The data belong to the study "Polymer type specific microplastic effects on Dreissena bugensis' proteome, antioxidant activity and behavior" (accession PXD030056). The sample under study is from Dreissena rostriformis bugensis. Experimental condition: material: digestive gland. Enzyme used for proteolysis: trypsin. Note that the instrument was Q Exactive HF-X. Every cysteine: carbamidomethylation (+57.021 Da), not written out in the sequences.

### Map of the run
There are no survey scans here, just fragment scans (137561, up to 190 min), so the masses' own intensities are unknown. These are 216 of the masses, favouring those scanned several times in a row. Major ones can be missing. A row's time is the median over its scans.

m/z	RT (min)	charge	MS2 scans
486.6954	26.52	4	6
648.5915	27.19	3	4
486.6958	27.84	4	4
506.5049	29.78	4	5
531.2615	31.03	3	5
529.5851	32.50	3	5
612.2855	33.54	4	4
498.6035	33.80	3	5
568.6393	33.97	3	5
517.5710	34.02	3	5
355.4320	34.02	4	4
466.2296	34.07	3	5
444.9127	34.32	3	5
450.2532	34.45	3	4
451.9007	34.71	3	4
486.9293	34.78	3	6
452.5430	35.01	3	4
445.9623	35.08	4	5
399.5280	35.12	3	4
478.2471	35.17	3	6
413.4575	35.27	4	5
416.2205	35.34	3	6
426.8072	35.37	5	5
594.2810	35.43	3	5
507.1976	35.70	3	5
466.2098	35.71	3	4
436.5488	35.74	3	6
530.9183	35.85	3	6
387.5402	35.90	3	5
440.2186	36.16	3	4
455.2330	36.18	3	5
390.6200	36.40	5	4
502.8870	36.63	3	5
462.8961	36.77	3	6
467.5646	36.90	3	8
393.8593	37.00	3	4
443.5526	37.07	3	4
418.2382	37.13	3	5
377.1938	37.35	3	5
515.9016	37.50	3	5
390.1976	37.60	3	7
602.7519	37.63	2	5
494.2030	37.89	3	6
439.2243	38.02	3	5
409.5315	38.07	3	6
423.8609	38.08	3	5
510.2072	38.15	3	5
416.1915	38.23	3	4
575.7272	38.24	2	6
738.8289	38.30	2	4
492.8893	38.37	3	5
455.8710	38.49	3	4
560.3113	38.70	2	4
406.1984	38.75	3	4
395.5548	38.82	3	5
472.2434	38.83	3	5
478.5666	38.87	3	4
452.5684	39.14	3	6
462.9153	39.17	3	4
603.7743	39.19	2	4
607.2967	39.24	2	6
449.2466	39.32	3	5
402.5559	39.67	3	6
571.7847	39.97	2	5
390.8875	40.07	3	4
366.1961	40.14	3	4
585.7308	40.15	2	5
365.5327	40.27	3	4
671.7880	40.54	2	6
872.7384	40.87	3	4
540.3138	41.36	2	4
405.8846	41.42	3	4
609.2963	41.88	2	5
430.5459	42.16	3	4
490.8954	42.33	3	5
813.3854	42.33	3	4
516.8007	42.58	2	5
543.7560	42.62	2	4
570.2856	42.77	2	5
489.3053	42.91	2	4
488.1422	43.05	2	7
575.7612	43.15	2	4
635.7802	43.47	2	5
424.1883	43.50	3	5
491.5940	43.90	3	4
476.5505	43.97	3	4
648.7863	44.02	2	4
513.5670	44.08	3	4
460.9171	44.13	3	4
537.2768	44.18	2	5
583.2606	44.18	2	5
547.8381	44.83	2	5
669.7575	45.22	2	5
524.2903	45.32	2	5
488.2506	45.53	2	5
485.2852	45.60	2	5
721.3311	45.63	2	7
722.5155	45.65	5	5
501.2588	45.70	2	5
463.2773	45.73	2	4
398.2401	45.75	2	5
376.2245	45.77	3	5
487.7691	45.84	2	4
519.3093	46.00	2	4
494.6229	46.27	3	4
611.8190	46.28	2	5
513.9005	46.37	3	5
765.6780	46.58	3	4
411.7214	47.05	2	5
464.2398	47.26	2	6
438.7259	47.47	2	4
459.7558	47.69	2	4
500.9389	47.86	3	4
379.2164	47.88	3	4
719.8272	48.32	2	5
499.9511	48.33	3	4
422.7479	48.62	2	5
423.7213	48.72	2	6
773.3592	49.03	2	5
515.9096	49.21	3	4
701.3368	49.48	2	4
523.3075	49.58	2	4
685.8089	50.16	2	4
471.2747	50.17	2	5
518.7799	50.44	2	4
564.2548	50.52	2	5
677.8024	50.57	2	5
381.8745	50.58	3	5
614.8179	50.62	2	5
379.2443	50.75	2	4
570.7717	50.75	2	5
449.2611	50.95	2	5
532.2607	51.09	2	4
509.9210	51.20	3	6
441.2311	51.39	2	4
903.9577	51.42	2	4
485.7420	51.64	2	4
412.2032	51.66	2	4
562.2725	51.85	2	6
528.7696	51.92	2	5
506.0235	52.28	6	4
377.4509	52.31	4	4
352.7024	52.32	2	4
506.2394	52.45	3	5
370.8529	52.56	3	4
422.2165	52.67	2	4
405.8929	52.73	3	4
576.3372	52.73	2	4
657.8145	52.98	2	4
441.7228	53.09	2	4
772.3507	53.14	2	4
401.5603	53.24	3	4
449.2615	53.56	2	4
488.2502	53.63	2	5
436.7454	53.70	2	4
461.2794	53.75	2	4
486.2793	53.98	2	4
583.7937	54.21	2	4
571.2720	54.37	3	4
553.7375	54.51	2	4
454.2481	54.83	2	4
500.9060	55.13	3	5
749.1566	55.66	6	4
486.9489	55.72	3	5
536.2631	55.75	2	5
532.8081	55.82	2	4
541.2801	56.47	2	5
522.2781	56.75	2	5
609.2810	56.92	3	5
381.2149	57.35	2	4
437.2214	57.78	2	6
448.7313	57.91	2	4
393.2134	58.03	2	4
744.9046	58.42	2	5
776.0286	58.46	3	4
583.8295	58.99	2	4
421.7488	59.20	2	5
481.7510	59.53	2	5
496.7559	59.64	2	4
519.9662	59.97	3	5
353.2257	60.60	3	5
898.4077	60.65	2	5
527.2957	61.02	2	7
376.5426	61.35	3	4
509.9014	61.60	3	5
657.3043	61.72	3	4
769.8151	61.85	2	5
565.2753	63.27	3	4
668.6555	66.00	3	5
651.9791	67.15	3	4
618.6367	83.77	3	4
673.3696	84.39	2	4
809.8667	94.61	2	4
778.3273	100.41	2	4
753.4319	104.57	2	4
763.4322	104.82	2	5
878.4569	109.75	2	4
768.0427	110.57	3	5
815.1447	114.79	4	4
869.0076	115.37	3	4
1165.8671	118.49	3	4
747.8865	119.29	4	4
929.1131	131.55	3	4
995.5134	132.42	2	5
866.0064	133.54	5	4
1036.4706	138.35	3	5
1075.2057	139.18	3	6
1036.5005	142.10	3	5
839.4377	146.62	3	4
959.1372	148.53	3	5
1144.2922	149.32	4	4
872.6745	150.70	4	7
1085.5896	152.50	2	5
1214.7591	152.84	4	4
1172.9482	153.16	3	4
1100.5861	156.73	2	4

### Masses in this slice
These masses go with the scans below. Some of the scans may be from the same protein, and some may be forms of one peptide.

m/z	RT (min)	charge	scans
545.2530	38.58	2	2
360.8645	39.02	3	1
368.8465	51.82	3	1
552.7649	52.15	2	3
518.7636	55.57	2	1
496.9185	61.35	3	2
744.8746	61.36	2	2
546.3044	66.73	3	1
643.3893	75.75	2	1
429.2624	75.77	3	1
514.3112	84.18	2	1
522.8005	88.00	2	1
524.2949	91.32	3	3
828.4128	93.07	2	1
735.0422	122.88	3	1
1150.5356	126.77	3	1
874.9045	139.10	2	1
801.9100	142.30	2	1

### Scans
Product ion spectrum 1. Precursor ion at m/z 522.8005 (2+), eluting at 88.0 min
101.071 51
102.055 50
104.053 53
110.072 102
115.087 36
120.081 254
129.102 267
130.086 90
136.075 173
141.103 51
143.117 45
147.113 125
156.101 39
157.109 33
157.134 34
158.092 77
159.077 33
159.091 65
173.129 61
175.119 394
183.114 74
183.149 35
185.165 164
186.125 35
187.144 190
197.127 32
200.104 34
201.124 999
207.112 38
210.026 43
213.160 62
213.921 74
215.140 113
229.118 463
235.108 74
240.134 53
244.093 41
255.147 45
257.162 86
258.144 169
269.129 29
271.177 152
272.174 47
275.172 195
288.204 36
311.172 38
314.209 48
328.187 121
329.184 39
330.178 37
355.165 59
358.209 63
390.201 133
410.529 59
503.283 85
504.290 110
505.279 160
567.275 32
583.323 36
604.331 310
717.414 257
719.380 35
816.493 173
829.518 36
Assignments:
m/z 101.07: immonium Q
m/z 129.10: y1-H2O
m/z 130.09: y1-NH3
m/z 147.11: y1
m/z 185.17: internal IV-CO
m/z 187.14: internal IT-CO
m/z 197.13: internal IT-H2O
m/z 201.12: a2
m/z 213.16: internal IV
m/z 215.14: internal IT
m/z 229.12: b2
m/z 244.09: internal DQ
m/z 257.16: y2-H2O
m/z 258.14: y2-NH3
m/z 275.17: y2
m/z 314.21: internal VIT
m/z 328.19: b3
m/z 390.20: y3
m/z 503.28: y4
m/z 604.33: y5
m/z 717.41: y6
First choice: DIVITLDQK - very strong
From: VWFD domain-containing protein (DPMN_105036, A0A9D4H8U5, Dreissena polymorpha)

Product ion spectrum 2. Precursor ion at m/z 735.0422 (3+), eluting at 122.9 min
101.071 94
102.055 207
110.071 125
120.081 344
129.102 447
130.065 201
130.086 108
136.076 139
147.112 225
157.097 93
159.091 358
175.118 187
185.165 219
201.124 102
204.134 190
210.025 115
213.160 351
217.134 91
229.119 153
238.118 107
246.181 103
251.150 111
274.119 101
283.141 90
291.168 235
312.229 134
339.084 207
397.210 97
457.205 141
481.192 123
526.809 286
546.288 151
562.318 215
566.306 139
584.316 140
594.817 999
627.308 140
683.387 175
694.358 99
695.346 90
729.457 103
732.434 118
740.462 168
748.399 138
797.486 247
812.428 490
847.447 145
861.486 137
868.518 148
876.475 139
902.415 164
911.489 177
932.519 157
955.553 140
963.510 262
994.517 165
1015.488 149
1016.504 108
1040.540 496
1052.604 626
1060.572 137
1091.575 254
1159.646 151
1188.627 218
Assignments:
m/z 101.07: immonium Q
m/z 120.08: immonium F
m/z 129.10: y1-H2O
m/z 130.09: y1-NH3
m/z 147.11: y1
m/z 159.09: immonium W
m/z 204.13: y2
m/z 274.12: b2
m/z 291.17: y3
m/z 457.21: internal PPFD
m/z 546.29: y11^2
m/z 562.32: y6
m/z 594.82: y12^2
m/z 732.43: y8
m/z 847.45: y9
m/z 902.42: b7
m/z 994.52: y10
m/z 1015.49: b8
m/z 1091.58: y11
m/z 1188.63: y12
First choice: WSAQKDWIPPFDAVGTISGK - very strong
From: VWFD domain-containing protein (DPMN_105036, A0A9D4H8U5, Dreissena polymorpha)

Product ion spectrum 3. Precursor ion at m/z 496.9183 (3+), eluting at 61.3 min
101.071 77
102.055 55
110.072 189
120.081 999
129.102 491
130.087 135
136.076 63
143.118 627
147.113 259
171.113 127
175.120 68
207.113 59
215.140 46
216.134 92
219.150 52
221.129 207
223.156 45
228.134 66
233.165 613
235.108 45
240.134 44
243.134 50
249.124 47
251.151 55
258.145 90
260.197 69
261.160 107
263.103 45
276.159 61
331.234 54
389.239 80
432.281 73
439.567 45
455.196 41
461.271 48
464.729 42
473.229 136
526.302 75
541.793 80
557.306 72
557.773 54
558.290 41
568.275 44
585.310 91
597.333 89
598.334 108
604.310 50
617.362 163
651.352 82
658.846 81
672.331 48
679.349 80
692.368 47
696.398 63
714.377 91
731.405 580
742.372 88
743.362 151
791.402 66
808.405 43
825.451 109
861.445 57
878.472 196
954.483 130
Assignments:
m/z 101.07: a2
m/z 110.07: immonium H
m/z 120.08: immonium F
m/z 129.10: y1-H2O
m/z 130.09: y1-NH3
m/z 147.11: y1
m/z 228.13: b3
m/z 461.27: y5
m/z 557.77: y11^2
m/z 598.33: y6
m/z 672.33: y13-NH3^2
m/z 825.45: y8
First choice: GAVFDSSNLHAGSVK - strong
From: VWFD domain-containing protein (DPMN_105036, A0A9D4H8U5, Dreissena polymorpha)
Probably mixed in: GLFSKEEVAHIEK (3+), giving b2 171.11, y3 389.24, y5 597.33, y6 696.40, y8 954.48

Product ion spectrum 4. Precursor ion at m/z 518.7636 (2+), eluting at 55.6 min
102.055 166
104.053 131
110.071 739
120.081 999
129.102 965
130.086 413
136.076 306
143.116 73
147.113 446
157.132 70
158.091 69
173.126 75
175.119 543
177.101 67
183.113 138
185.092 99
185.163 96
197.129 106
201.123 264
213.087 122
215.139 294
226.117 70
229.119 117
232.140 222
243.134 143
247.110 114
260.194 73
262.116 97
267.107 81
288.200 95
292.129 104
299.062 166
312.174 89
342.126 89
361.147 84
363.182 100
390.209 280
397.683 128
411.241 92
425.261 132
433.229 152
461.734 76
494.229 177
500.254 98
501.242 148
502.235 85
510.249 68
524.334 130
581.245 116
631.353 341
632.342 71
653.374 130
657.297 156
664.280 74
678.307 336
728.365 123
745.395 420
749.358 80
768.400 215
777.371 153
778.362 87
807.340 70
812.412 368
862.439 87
Assignments:
m/z 120.08: immonium F
m/z 158.09: y1-NH3
m/z 175.12: y1
m/z 292.13: b3
m/z 390.21: y3
m/z 500.25: y4-H2O
m/z 501.24: b5-H2O
m/z 502.24: b5-NH3
m/z 510.25: parent-NH3^2
m/z 631.35: y5
m/z 728.37: y6-NH3
m/z 745.40: y6
First choice: SGFNLQTNR - strong
From: VWFD domain-containing protein (DPMN_105036, A0A9D4H8U5, Dreissena polymorpha)

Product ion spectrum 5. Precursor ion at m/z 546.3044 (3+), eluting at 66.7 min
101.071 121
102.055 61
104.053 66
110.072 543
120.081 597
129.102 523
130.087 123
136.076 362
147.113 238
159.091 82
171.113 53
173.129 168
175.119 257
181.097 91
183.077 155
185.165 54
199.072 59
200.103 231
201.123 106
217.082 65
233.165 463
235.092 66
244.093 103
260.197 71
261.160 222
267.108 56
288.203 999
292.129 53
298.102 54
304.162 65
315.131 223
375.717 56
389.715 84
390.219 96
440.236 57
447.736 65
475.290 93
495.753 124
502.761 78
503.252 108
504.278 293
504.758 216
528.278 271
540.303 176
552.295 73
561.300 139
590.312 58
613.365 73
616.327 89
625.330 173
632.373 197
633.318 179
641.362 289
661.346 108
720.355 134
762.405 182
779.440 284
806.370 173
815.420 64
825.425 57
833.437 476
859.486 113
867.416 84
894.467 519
Assignments:
m/z 101.07: immonium Q
m/z 102.06: immonium E
m/z 110.07: immonium H
m/z 129.10: y1-H2O
m/z 130.09: y1-NH3
m/z 147.11: y1
m/z 260.20: y2
m/z 389.72: b6^2
m/z 440.24: b7^2
m/z 495.75: b8-H2O^2
m/z 504.76: b8^2
m/z 528.28: b4
m/z 540.30: parent-H2O^3
m/z 552.30: b9-H2O^2
m/z 561.30: b9^2
m/z 613.37: a5
m/z 616.33: b10-H2O^2
m/z 625.33: b10^2
m/z 641.36: b5
m/z 859.49: y7
First choice: RLD[Methyl]ELHTELQQLK - weak / RLDE[Methyl]LHTELQQLK - very weak / R[Methyl]LDELHTELQQLK - very weak
Same sequence; the site is what is uncertain.
From: Uncharacterized protein (DPMN_097349, A0A9D4LB52, Dreissena polymorpha)

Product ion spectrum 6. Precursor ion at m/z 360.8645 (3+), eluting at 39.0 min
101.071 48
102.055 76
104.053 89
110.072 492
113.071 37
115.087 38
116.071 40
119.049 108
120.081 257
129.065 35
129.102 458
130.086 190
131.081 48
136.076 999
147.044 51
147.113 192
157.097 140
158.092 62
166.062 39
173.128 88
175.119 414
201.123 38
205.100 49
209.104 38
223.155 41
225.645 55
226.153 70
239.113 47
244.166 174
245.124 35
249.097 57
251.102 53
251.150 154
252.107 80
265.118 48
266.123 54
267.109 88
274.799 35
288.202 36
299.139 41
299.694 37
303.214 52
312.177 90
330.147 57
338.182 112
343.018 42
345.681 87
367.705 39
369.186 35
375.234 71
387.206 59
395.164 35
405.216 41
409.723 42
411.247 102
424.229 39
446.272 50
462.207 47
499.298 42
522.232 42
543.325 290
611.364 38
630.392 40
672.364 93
Assignments:
m/z 102.06: immonium E
m/z 110.07: immonium H
m/z 131.08: a2
m/z 158.09: y1-NH3
m/z 175.12: y1
m/z 244.17: a3
m/z 288.20: y2
m/z 338.18: internal SLH
m/z 375.23: y3
m/z 405.22: y7^2
m/z 446.27: y4
m/z 543.33: y5
m/z 672.36: y6
First choice: ASLHEPASIR - very strong
From: Uncharacterized protein (DPMN_097349, A0A9D4LB52, Dreissena polymorpha)

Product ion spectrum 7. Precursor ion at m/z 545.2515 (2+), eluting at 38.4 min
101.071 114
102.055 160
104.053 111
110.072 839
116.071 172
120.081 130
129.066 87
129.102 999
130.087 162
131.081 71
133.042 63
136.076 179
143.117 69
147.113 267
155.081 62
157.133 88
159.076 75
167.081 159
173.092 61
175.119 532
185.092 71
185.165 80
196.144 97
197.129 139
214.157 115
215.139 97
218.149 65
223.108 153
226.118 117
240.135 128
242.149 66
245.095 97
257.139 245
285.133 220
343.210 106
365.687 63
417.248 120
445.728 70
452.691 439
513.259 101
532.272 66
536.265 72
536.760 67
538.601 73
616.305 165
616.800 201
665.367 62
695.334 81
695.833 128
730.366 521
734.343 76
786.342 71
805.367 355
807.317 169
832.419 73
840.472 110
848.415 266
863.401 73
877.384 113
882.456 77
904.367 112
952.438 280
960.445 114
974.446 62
Assignments:
m/z 102.06: immonium E
m/z 110.07: immonium H
m/z 120.08: immonium F
m/z 175.12: y1
m/z 257.14: a2
m/z 285.13: b2
m/z 417.25: y3
m/z 532.27: y4
m/z 786.34: b7
m/z 805.37: y7
m/z 952.44: y8
First choice: HFASDDIER - very strong
From: Uncharacterized protein (DPMN_097349, A0A9D4LB52, Dreissena polymorpha)

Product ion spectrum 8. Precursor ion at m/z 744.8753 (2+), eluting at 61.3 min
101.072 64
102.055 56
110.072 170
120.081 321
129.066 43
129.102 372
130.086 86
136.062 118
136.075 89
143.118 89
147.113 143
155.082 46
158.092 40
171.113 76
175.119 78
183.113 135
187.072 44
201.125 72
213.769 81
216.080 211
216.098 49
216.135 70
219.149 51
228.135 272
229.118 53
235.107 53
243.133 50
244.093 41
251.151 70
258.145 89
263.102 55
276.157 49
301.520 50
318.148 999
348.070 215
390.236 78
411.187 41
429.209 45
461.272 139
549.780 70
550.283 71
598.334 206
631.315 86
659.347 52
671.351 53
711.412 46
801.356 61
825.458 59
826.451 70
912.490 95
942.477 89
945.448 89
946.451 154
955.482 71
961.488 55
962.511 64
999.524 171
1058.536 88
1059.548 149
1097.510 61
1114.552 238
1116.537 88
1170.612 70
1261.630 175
Same neutral mass as scan 3, at another charge and at about the same time. The peaks in common include that scan's b3, y1, y5, y6 and y8.
Assignments:
m/z 101.07: a2
m/z 110.07: immonium H
m/z 120.08: immonium F
m/z 129.07: b2
m/z 129.10: y1-H2O
m/z 130.09: y1-NH3
m/z 147.11: y1
m/z 216.10: internal AGS
m/z 228.14: b3
m/z 390.24: y4
m/z 461.27: y5
m/z 598.33: y6
m/z 631.32: y12^2
m/z 711.41: y7
m/z 825.46: y8
m/z 912.49: y9
m/z 999.52: y10
m/z 1114.55: y11
m/z 1261.63: y12
First choice: GAVFDSSNLHAGSVK - very strong
From: VWFD domain-containing protein (DPMN_105036, A0A9D4H8U5, Dreissena polymorpha)

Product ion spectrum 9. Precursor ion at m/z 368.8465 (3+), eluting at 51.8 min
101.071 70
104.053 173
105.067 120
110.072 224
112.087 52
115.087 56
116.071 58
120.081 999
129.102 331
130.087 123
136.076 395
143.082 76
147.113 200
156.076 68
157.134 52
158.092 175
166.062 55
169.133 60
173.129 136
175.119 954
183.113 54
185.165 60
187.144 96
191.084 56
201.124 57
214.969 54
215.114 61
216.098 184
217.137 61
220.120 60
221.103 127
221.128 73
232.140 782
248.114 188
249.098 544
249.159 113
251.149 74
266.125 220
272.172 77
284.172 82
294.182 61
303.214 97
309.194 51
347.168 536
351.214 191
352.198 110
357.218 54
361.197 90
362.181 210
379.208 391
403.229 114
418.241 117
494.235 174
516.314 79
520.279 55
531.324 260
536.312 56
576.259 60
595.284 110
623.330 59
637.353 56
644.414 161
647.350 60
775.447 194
Assignments:
m/z 101.07: a1
m/z 104.05: immonium M
m/z 110.07: immonium H
m/z 112.09: immonium R-NH3
m/z 120.08: immonium F
m/z 158.09: y1-NH3
m/z 175.12: y1
m/z 215.11: y2-NH3
m/z 232.14: y2
m/z 248.11: b2-H2O
m/z 249.10: b2-NH3
m/z 251.15: internal HI
m/z 266.13: b2
m/z 347.17: y3
m/z 351.21: a3
m/z 361.20: b3-H2O
m/z 362.18: b3-NH3
m/z 379.21: b3
m/z 494.24: y4
m/z 595.28: y5
First choice: QHIMTFDGR - very strong
From: VWFD domain-containing protein (DPMN_105036, A0A9D4H8U5, Dreissena polymorpha)

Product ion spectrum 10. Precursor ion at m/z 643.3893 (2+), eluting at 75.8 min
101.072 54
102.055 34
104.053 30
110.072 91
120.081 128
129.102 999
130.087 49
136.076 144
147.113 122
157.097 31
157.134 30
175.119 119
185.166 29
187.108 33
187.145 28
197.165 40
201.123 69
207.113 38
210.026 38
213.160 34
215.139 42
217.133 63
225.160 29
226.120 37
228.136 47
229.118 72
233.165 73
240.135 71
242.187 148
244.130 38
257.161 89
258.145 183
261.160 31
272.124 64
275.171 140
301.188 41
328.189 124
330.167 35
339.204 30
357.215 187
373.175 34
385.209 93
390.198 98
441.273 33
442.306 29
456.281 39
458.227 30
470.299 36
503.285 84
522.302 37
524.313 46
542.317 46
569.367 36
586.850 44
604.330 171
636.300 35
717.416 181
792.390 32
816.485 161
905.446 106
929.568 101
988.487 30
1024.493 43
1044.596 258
Relative to scan 1, the neutral mass is about 241.18 Da heavier. Shared peaks include that scan's y1, y2, y3, y4, y5 and y6. Moved by the same mass: that scan's b2 to 470.30 (b4 here), b3 to 569.37 (b5 here).
Assignments:
m/z 101.07: immonium Q
m/z 129.10: y1-H2O
m/z 130.09: y1-NH3
m/z 147.11: y1
m/z 225.16: b2-NH3
m/z 242.19: b2
m/z 257.16: y2-H2O
m/z 258.15: y2-NH3
m/z 275.17: y2
m/z 328.19: internal DIV
m/z 330.17: internal TLD
m/z 339.20: b3-H2O
m/z 357.22: b3
m/z 373.18: y3-NH3
m/z 390.20: y3
m/z 441.27: internal DIVI
m/z 442.31: a4
m/z 456.28: y8-H2O^2
m/z 458.23: internal TLDQ
m/z 470.30: b4
m/z 503.29: y4
m/z 569.37: b5
m/z 586.85: y10^2
m/z 604.33: y5
m/z 717.42: y6
m/z 816.49: y7
m/z 929.57: y8
m/z 1044.60: y9
First choice: LKDIVITLDQK - very strong
From: VWFD domain-containing protein (DPMN_105036, A0A9D4H8U5, Dreissena polymorpha)

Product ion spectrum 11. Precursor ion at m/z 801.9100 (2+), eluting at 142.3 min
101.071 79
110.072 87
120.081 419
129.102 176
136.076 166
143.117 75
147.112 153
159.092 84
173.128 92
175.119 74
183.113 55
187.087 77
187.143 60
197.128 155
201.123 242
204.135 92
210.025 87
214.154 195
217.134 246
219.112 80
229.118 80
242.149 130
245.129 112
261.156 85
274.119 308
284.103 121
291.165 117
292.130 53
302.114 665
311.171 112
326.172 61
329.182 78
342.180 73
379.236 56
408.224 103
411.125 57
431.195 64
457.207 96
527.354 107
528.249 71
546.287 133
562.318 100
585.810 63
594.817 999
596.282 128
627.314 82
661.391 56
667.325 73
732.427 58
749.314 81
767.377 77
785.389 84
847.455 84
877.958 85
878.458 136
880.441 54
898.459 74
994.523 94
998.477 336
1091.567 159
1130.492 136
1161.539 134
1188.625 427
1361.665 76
Against scan 2, this peptide measures about 600.30 Da lighter. Recurring here: scan 2's y6, y8, y9, y10, y11, y11^2, y12 and y12^2. Moved by the same mass: that scan's b7 to 302.11 (b2 here).
Assignments:
m/z 120.08: immonium F
m/z 129.10: y1-H2O
m/z 147.11: y1
m/z 159.09: immonium W
m/z 173.13: internal IS-CO
m/z 183.11: internal IS-H2O
m/z 201.12: internal IS
m/z 204.14: y2
m/z 217.13: internal PF-CO
m/z 245.13: internal PF
m/z 274.12: a2
m/z 284.10: b2-H2O
m/z 291.17: y3
m/z 302.11: b2
m/z 329.18: internal AVGT
m/z 342.18: internal PPF
m/z 431.20: internal PFDA
m/z 457.21: internal PPFD
m/z 528.25: internal PPFDA
m/z 546.29: y11^2
m/z 562.32: y6
m/z 585.81: y12-H2O^2
m/z 594.82: y12^2
m/z 627.31: internal PPFDAV
m/z 661.39: y7
m/z 732.43: y8
m/z 847.46: y9
m/z 994.52: y10
m/z 1091.57: y11
m/z 1188.63: y12
First choice: DWIPPFDAVGTISGK - very strong
From: VWFD domain-containing protein (DPMN_105036, A0A9D4H8U5, Dreissena polymorpha)

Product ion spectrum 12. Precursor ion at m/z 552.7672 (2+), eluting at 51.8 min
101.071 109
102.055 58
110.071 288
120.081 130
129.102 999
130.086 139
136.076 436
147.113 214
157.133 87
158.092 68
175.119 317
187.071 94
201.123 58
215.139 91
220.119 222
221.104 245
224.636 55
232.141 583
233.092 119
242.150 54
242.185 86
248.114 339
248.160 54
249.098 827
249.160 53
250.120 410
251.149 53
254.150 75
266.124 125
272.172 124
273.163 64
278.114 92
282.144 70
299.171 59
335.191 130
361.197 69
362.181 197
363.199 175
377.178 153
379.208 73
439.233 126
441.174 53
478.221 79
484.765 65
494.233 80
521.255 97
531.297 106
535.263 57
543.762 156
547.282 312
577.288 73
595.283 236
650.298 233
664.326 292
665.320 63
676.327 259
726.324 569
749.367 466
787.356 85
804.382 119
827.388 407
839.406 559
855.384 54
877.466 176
The same neutral mass as scan 9, at another charge and at about the same time. Shared peaks include that scan's b2, b3, y1, y2, y4 and y5.
Assignments:
m/z 101.07: a1
m/z 110.07: immonium H
m/z 120.08: immonium F
m/z 158.09: y1-NH3
m/z 175.12: y1
m/z 232.14: y2
m/z 248.11: b2-H2O
m/z 249.10: b2-NH3
m/z 266.12: b2
m/z 361.20: b3-H2O
m/z 362.18: b3-NH3
m/z 379.21: b3
m/z 494.23: y4
m/z 543.76: parent-H2O^2
m/z 595.28: y5
m/z 726.32: y6
m/z 839.41: y7
m/z 855.38: b7-H2O
First choice: QHIMTFDGR - very strong
From: VWFD domain-containing protein (DPMN_105036, A0A9D4H8U5, Dreissena polymorpha)

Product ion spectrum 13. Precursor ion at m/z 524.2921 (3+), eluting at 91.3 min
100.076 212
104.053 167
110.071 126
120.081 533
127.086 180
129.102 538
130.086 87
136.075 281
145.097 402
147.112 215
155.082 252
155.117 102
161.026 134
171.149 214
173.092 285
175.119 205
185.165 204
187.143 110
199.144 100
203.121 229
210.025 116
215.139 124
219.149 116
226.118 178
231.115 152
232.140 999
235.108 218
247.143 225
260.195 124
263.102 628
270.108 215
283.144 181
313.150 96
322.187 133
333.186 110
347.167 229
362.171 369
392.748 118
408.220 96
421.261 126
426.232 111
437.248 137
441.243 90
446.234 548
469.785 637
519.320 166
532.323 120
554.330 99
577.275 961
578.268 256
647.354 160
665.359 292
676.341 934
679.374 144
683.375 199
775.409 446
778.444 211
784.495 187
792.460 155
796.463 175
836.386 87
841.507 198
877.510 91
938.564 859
Assignments:
m/z 104.05: immonium M
m/z 175.12: y1
m/z 215.14: a2
m/z 232.14: y2
m/z 313.15: internal PQS
m/z 333.19: b6-H2O^2
m/z 347.17: y3
m/z 426.23: internal PQSI
m/z 441.24: internal KPQS
m/z 446.23: y4
m/z 577.28: y5
m/z 665.36: b6-H2O
m/z 676.34: y6
m/z 683.38: b6
m/z 775.41: y7
m/z 778.44: b7-H2O
m/z 796.46: b7
m/z 877.51: b8-H2O
First choice: D[Methyl]LKPQSIVVMVDGR - moderate / DLK[Methyl]PQSIVVMVDGR - very weak
Same sequence; the site is what is uncertain.
From: VWFD domain-containing protein (DPMN_105036, A0A9D4H8U5, Dreissena polymorpha)

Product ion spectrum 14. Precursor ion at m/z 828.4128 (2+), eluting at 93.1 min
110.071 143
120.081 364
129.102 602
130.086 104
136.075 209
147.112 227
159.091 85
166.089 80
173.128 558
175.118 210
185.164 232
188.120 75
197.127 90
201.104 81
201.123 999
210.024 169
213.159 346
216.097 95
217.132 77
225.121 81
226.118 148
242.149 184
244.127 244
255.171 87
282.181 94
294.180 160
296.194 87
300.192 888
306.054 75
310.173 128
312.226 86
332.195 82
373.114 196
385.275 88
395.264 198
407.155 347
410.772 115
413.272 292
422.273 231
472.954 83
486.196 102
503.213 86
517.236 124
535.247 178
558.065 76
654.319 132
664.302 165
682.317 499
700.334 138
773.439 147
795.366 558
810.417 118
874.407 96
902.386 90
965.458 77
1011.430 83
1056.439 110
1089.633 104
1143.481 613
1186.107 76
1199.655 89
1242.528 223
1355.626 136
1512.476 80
Assignments:
m/z 129.10: y1-H2O
m/z 130.09: y1-NH3
m/z 136.08: immonium Y
m/z 147.11: y1
m/z 173.13: a2
m/z 185.16: internal VL-CO
m/z 201.12: b2
m/z 213.16: internal VL
m/z 282.18: b3-H2O
m/z 300.19: b3
m/z 310.17: y2
m/z 312.23: internal VVL
m/z 373.11: internal PCD
m/z 395.26: b4-H2O
m/z 413.27: b4
m/z 486.20: internal PCDI
m/z 795.37: y6
m/z 1056.44: y8
m/z 1143.48: y9
m/z 1242.53: y10
m/z 1355.63: y11
First choice: TVVLVSCTPCDIYK as its M+1 isotope - very strong
From: VWFD domain-containing protein (DPMN_105036, A0A9D4H8U5, Dreissena polymorpha)

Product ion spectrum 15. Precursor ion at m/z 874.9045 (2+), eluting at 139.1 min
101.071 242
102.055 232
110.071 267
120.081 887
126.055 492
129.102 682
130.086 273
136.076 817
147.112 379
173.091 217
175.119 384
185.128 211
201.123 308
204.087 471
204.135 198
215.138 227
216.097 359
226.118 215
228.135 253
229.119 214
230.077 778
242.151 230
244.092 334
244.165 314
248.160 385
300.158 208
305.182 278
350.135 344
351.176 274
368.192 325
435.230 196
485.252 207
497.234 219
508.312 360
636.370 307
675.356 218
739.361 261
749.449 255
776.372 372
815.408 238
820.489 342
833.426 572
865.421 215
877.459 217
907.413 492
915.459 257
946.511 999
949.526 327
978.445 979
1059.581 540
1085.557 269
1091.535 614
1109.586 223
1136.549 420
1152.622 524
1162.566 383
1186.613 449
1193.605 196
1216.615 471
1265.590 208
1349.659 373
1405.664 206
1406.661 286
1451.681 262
Assignments:
m/z 101.07: immonium Q
m/z 102.06: immonium E
m/z 120.08: immonium F
m/z 136.08: immonium Y
m/z 175.12: y1
m/z 230.08: b2
m/z 485.25: y3
m/z 776.37: y5
m/z 907.41: y6
m/z 978.45: y7
m/z 1091.54: y8
m/z 1162.57: y9
m/z 1405.66: y11
m/z 1406.66: y11+i
First choice: DNLNEALAMYQFYR as its M+1 isotope - weak / DNLN[Deamidated]EALAMYQFYR - weak
The extra dalton could be deamidation or an isotope peak.
From: Uncharacterized protein (DPMN_097349, A0A9D4LB52, Dreissena polymorpha)

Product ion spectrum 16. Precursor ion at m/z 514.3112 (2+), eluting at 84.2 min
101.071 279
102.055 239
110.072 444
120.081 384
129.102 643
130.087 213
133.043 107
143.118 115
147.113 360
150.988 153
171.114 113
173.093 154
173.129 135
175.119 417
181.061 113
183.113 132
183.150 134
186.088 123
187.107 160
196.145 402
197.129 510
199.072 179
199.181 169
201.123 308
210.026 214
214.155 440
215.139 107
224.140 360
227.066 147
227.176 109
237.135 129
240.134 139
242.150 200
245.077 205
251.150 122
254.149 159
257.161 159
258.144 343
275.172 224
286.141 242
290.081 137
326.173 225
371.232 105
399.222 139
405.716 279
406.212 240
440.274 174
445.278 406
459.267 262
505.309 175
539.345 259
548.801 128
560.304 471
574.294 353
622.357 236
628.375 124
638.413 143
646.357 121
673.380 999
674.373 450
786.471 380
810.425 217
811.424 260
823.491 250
Assignments:
m/z 101.07: a1
m/z 129.10: y1-H2O
m/z 130.09: y1-NH3
m/z 147.11: y1
m/z 214.16: a2
m/z 224.14: b2-H2O
m/z 242.15: b2
m/z 257.16: y2-H2O
m/z 258.14: y2-NH3
m/z 275.17: y2
m/z 286.14: internal LDG
m/z 371.23: y3-NH3
m/z 399.22: internal ILDG
m/z 445.28: y4
m/z 505.31: parent-H2O^2
m/z 560.30: y5
m/z 622.36: b6-H2O
m/z 786.47: y7
First choice: QLILDGLQK - very strong
From: Metallo-beta-lactamase domain-containing protein 1 (DPMN_133399, A0A9D4JES0, Dreissena polymorpha)

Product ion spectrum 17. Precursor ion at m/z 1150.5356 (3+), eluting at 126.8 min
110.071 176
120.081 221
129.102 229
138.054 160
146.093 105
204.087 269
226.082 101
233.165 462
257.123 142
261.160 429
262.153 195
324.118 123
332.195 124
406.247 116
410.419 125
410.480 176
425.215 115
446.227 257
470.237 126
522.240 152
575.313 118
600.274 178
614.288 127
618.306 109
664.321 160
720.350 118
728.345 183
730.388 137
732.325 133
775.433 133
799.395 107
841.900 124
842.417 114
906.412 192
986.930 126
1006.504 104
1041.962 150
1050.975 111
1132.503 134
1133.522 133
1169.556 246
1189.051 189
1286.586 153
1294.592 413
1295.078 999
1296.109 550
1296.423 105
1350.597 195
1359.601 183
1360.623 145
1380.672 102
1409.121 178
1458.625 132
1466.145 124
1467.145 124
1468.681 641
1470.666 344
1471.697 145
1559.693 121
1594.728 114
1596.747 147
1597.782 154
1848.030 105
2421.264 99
Assignments:
m/z 120.08: immonium F
m/z 233.17: a2
m/z 257.12: internal AGQ
m/z 261.16: b2
m/z 262.15: y2
m/z 332.20: b3
m/z 575.31: y5
m/z 775.43: y7
m/z 1006.50: y9
m/z 1132.50: b20-NH3^2
m/z 1169.56: y10
m/z 1458.63: y25-NH3^2
m/z 1467.15: y25^2
m/z 1468.68: y13
m/z 1559.69: y27^2
m/z 1594.73: b28^2
m/z 1596.75: y14
First choice: LFAGQSVEPD[Methyl]LYQDM[Oxidation]EKPSDYCASLALESR - very weak / LFAGQSVEPDLYQD[Methyl]M[Oxidation]EKPSDYCASLALESR - very weak / LFAGQSVE[Methyl]PDLYQDM[Oxidation]EKPSDYCASLALESR - very weak / LFAGQSVEPDLYQDM[Oxidation]E[Methyl]KPSDYCASLALESR - very weak
Same sequence; the site is what is uncertain.
From: VWFD domain-containing protein (DPMN_105036, A0A9D4H8U5, Dreissena polymorpha), if the peptide is right

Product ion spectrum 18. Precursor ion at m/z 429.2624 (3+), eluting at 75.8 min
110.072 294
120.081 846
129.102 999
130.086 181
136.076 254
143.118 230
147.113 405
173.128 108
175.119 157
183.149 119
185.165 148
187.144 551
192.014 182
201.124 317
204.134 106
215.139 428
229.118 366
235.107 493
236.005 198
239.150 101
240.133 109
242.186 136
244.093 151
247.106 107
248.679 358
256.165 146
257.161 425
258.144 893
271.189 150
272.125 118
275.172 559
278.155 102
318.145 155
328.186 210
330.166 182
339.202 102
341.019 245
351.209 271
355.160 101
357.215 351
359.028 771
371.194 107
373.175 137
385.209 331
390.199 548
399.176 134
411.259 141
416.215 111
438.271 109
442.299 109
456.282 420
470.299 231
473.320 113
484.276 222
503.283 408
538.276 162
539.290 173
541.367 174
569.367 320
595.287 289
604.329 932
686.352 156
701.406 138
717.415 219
The same neutral mass as scan 10, in a different charge state and at about the same time. The peaks in common include scan 10's b4, b5, y1, y2, y3, y4, y5 and y6.
Assignments:
m/z 129.10: y1-H2O
m/z 130.09: y1-NH3
m/z 147.11: y1
m/z 242.19: b2
m/z 257.16: y2-H2O
m/z 258.14: y2-NH3
m/z 275.17: y2
m/z 328.19: internal DIV
m/z 330.17: internal TLD
m/z 339.20: b3-H2O
m/z 357.22: b3
m/z 373.18: y3-NH3
m/z 390.20: y3
m/z 442.30: a4
m/z 456.28: y8-H2O^2
m/z 470.30: b4
m/z 503.28: y4
m/z 569.37: b5
m/z 604.33: y5
m/z 717.42: y6
First choice: LKDIVITLDQK - very strong
From: VWFD domain-containing protein (DPMN_105036, A0A9D4H8U5, Dreissena polymorpha)

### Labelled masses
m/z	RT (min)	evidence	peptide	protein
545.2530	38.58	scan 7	HFASDDIER	Uncharacterized protein (A0A9D4LB52)
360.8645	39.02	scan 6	ASLHEPASIR	Uncharacterized protein (A0A9D4LB52)
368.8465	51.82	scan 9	QHIMTFDGR	VWFD domain-containing protein (A0A9D4H8U5)
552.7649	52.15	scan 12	QHIMTFDGR	VWFD domain-containing protein (A0A9D4H8U5)
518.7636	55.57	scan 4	SGFNLQTNR	VWFD domain-containing protein (A0A9D4H8U5)
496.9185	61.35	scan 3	GAVFDSSNLHAGSVK	VWFD domain-containing protein (A0A9D4H8U5)
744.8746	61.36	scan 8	GAVFDSSNLHAGSVK	VWFD domain-containing protein (A0A9D4H8U5)
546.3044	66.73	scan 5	RLD[Methyl]ELHTELQQLK (site uncertain)	Uncharacterized protein (A0A9D4LB52)
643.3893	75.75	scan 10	LKDIVITLDQK	VWFD domain-containing protein (A0A9D4H8U5)
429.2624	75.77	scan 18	LKDIVITLDQK	VWFD domain-containing protein (A0A9D4H8U5)
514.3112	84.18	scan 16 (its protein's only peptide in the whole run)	QLILDGLQK	Metallo-beta-lactamase domain-containing protein 1 (A0A9D4JES0) (rests on one peptide)
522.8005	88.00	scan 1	DIVITLDQK	VWFD domain-containing protein (A0A9D4H8U5)
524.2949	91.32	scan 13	D[Methyl]LKPQSIVVMVDGR (site uncertain)	VWFD domain-containing protein (A0A9D4H8U5)
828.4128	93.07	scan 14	TVVLVSCTPCDIYK as its M+1 isotope	VWFD domain-containing protein (A0A9D4H8U5)
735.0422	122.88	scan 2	WSAQKDWIPPFDAVGTISGK	VWFD domain-containing protein (A0A9D4H8U5)
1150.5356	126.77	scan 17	LFAGQSVEPD[Methyl]LYQDM[Oxidation]EKPSDYCASLALESR (only a guess)	VWFD domain-containing protein (A0A9D4H8U5), if the peptide is right
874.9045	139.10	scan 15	DNLNEALAMYQFYR as its M+1 isotope (uncertain)	Uncharacterized protein (A0A9D4LB52)
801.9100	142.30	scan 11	DWIPPFDAVGTISGK	VWFD domain-containing protein (A0A9D4H8U5)

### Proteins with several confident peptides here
- Scans 1, 2, 3, 4, 8, 9, 10, 11, 12, 13, 14 and 18: 9 peptides of VWFD domain-containing protein (DPMN_105036, A0A9D4H8U5, Dreissena polymorpha). These scans cover residues 1345-1373, 1406-1419, 1648-1658, 1733-1746, 1770-1778 and 1822-1836 of its 1910 residues. Scan 17 may belong here too.
- Scans 5, 6, 7 and 15: 4 peptides of Uncharacterized protein (DPMN_097349, A0A9D4LB52, Dreissena polymorpha). These scans cover residues 359-368, 370-383 and 447-468 of its 648 residues.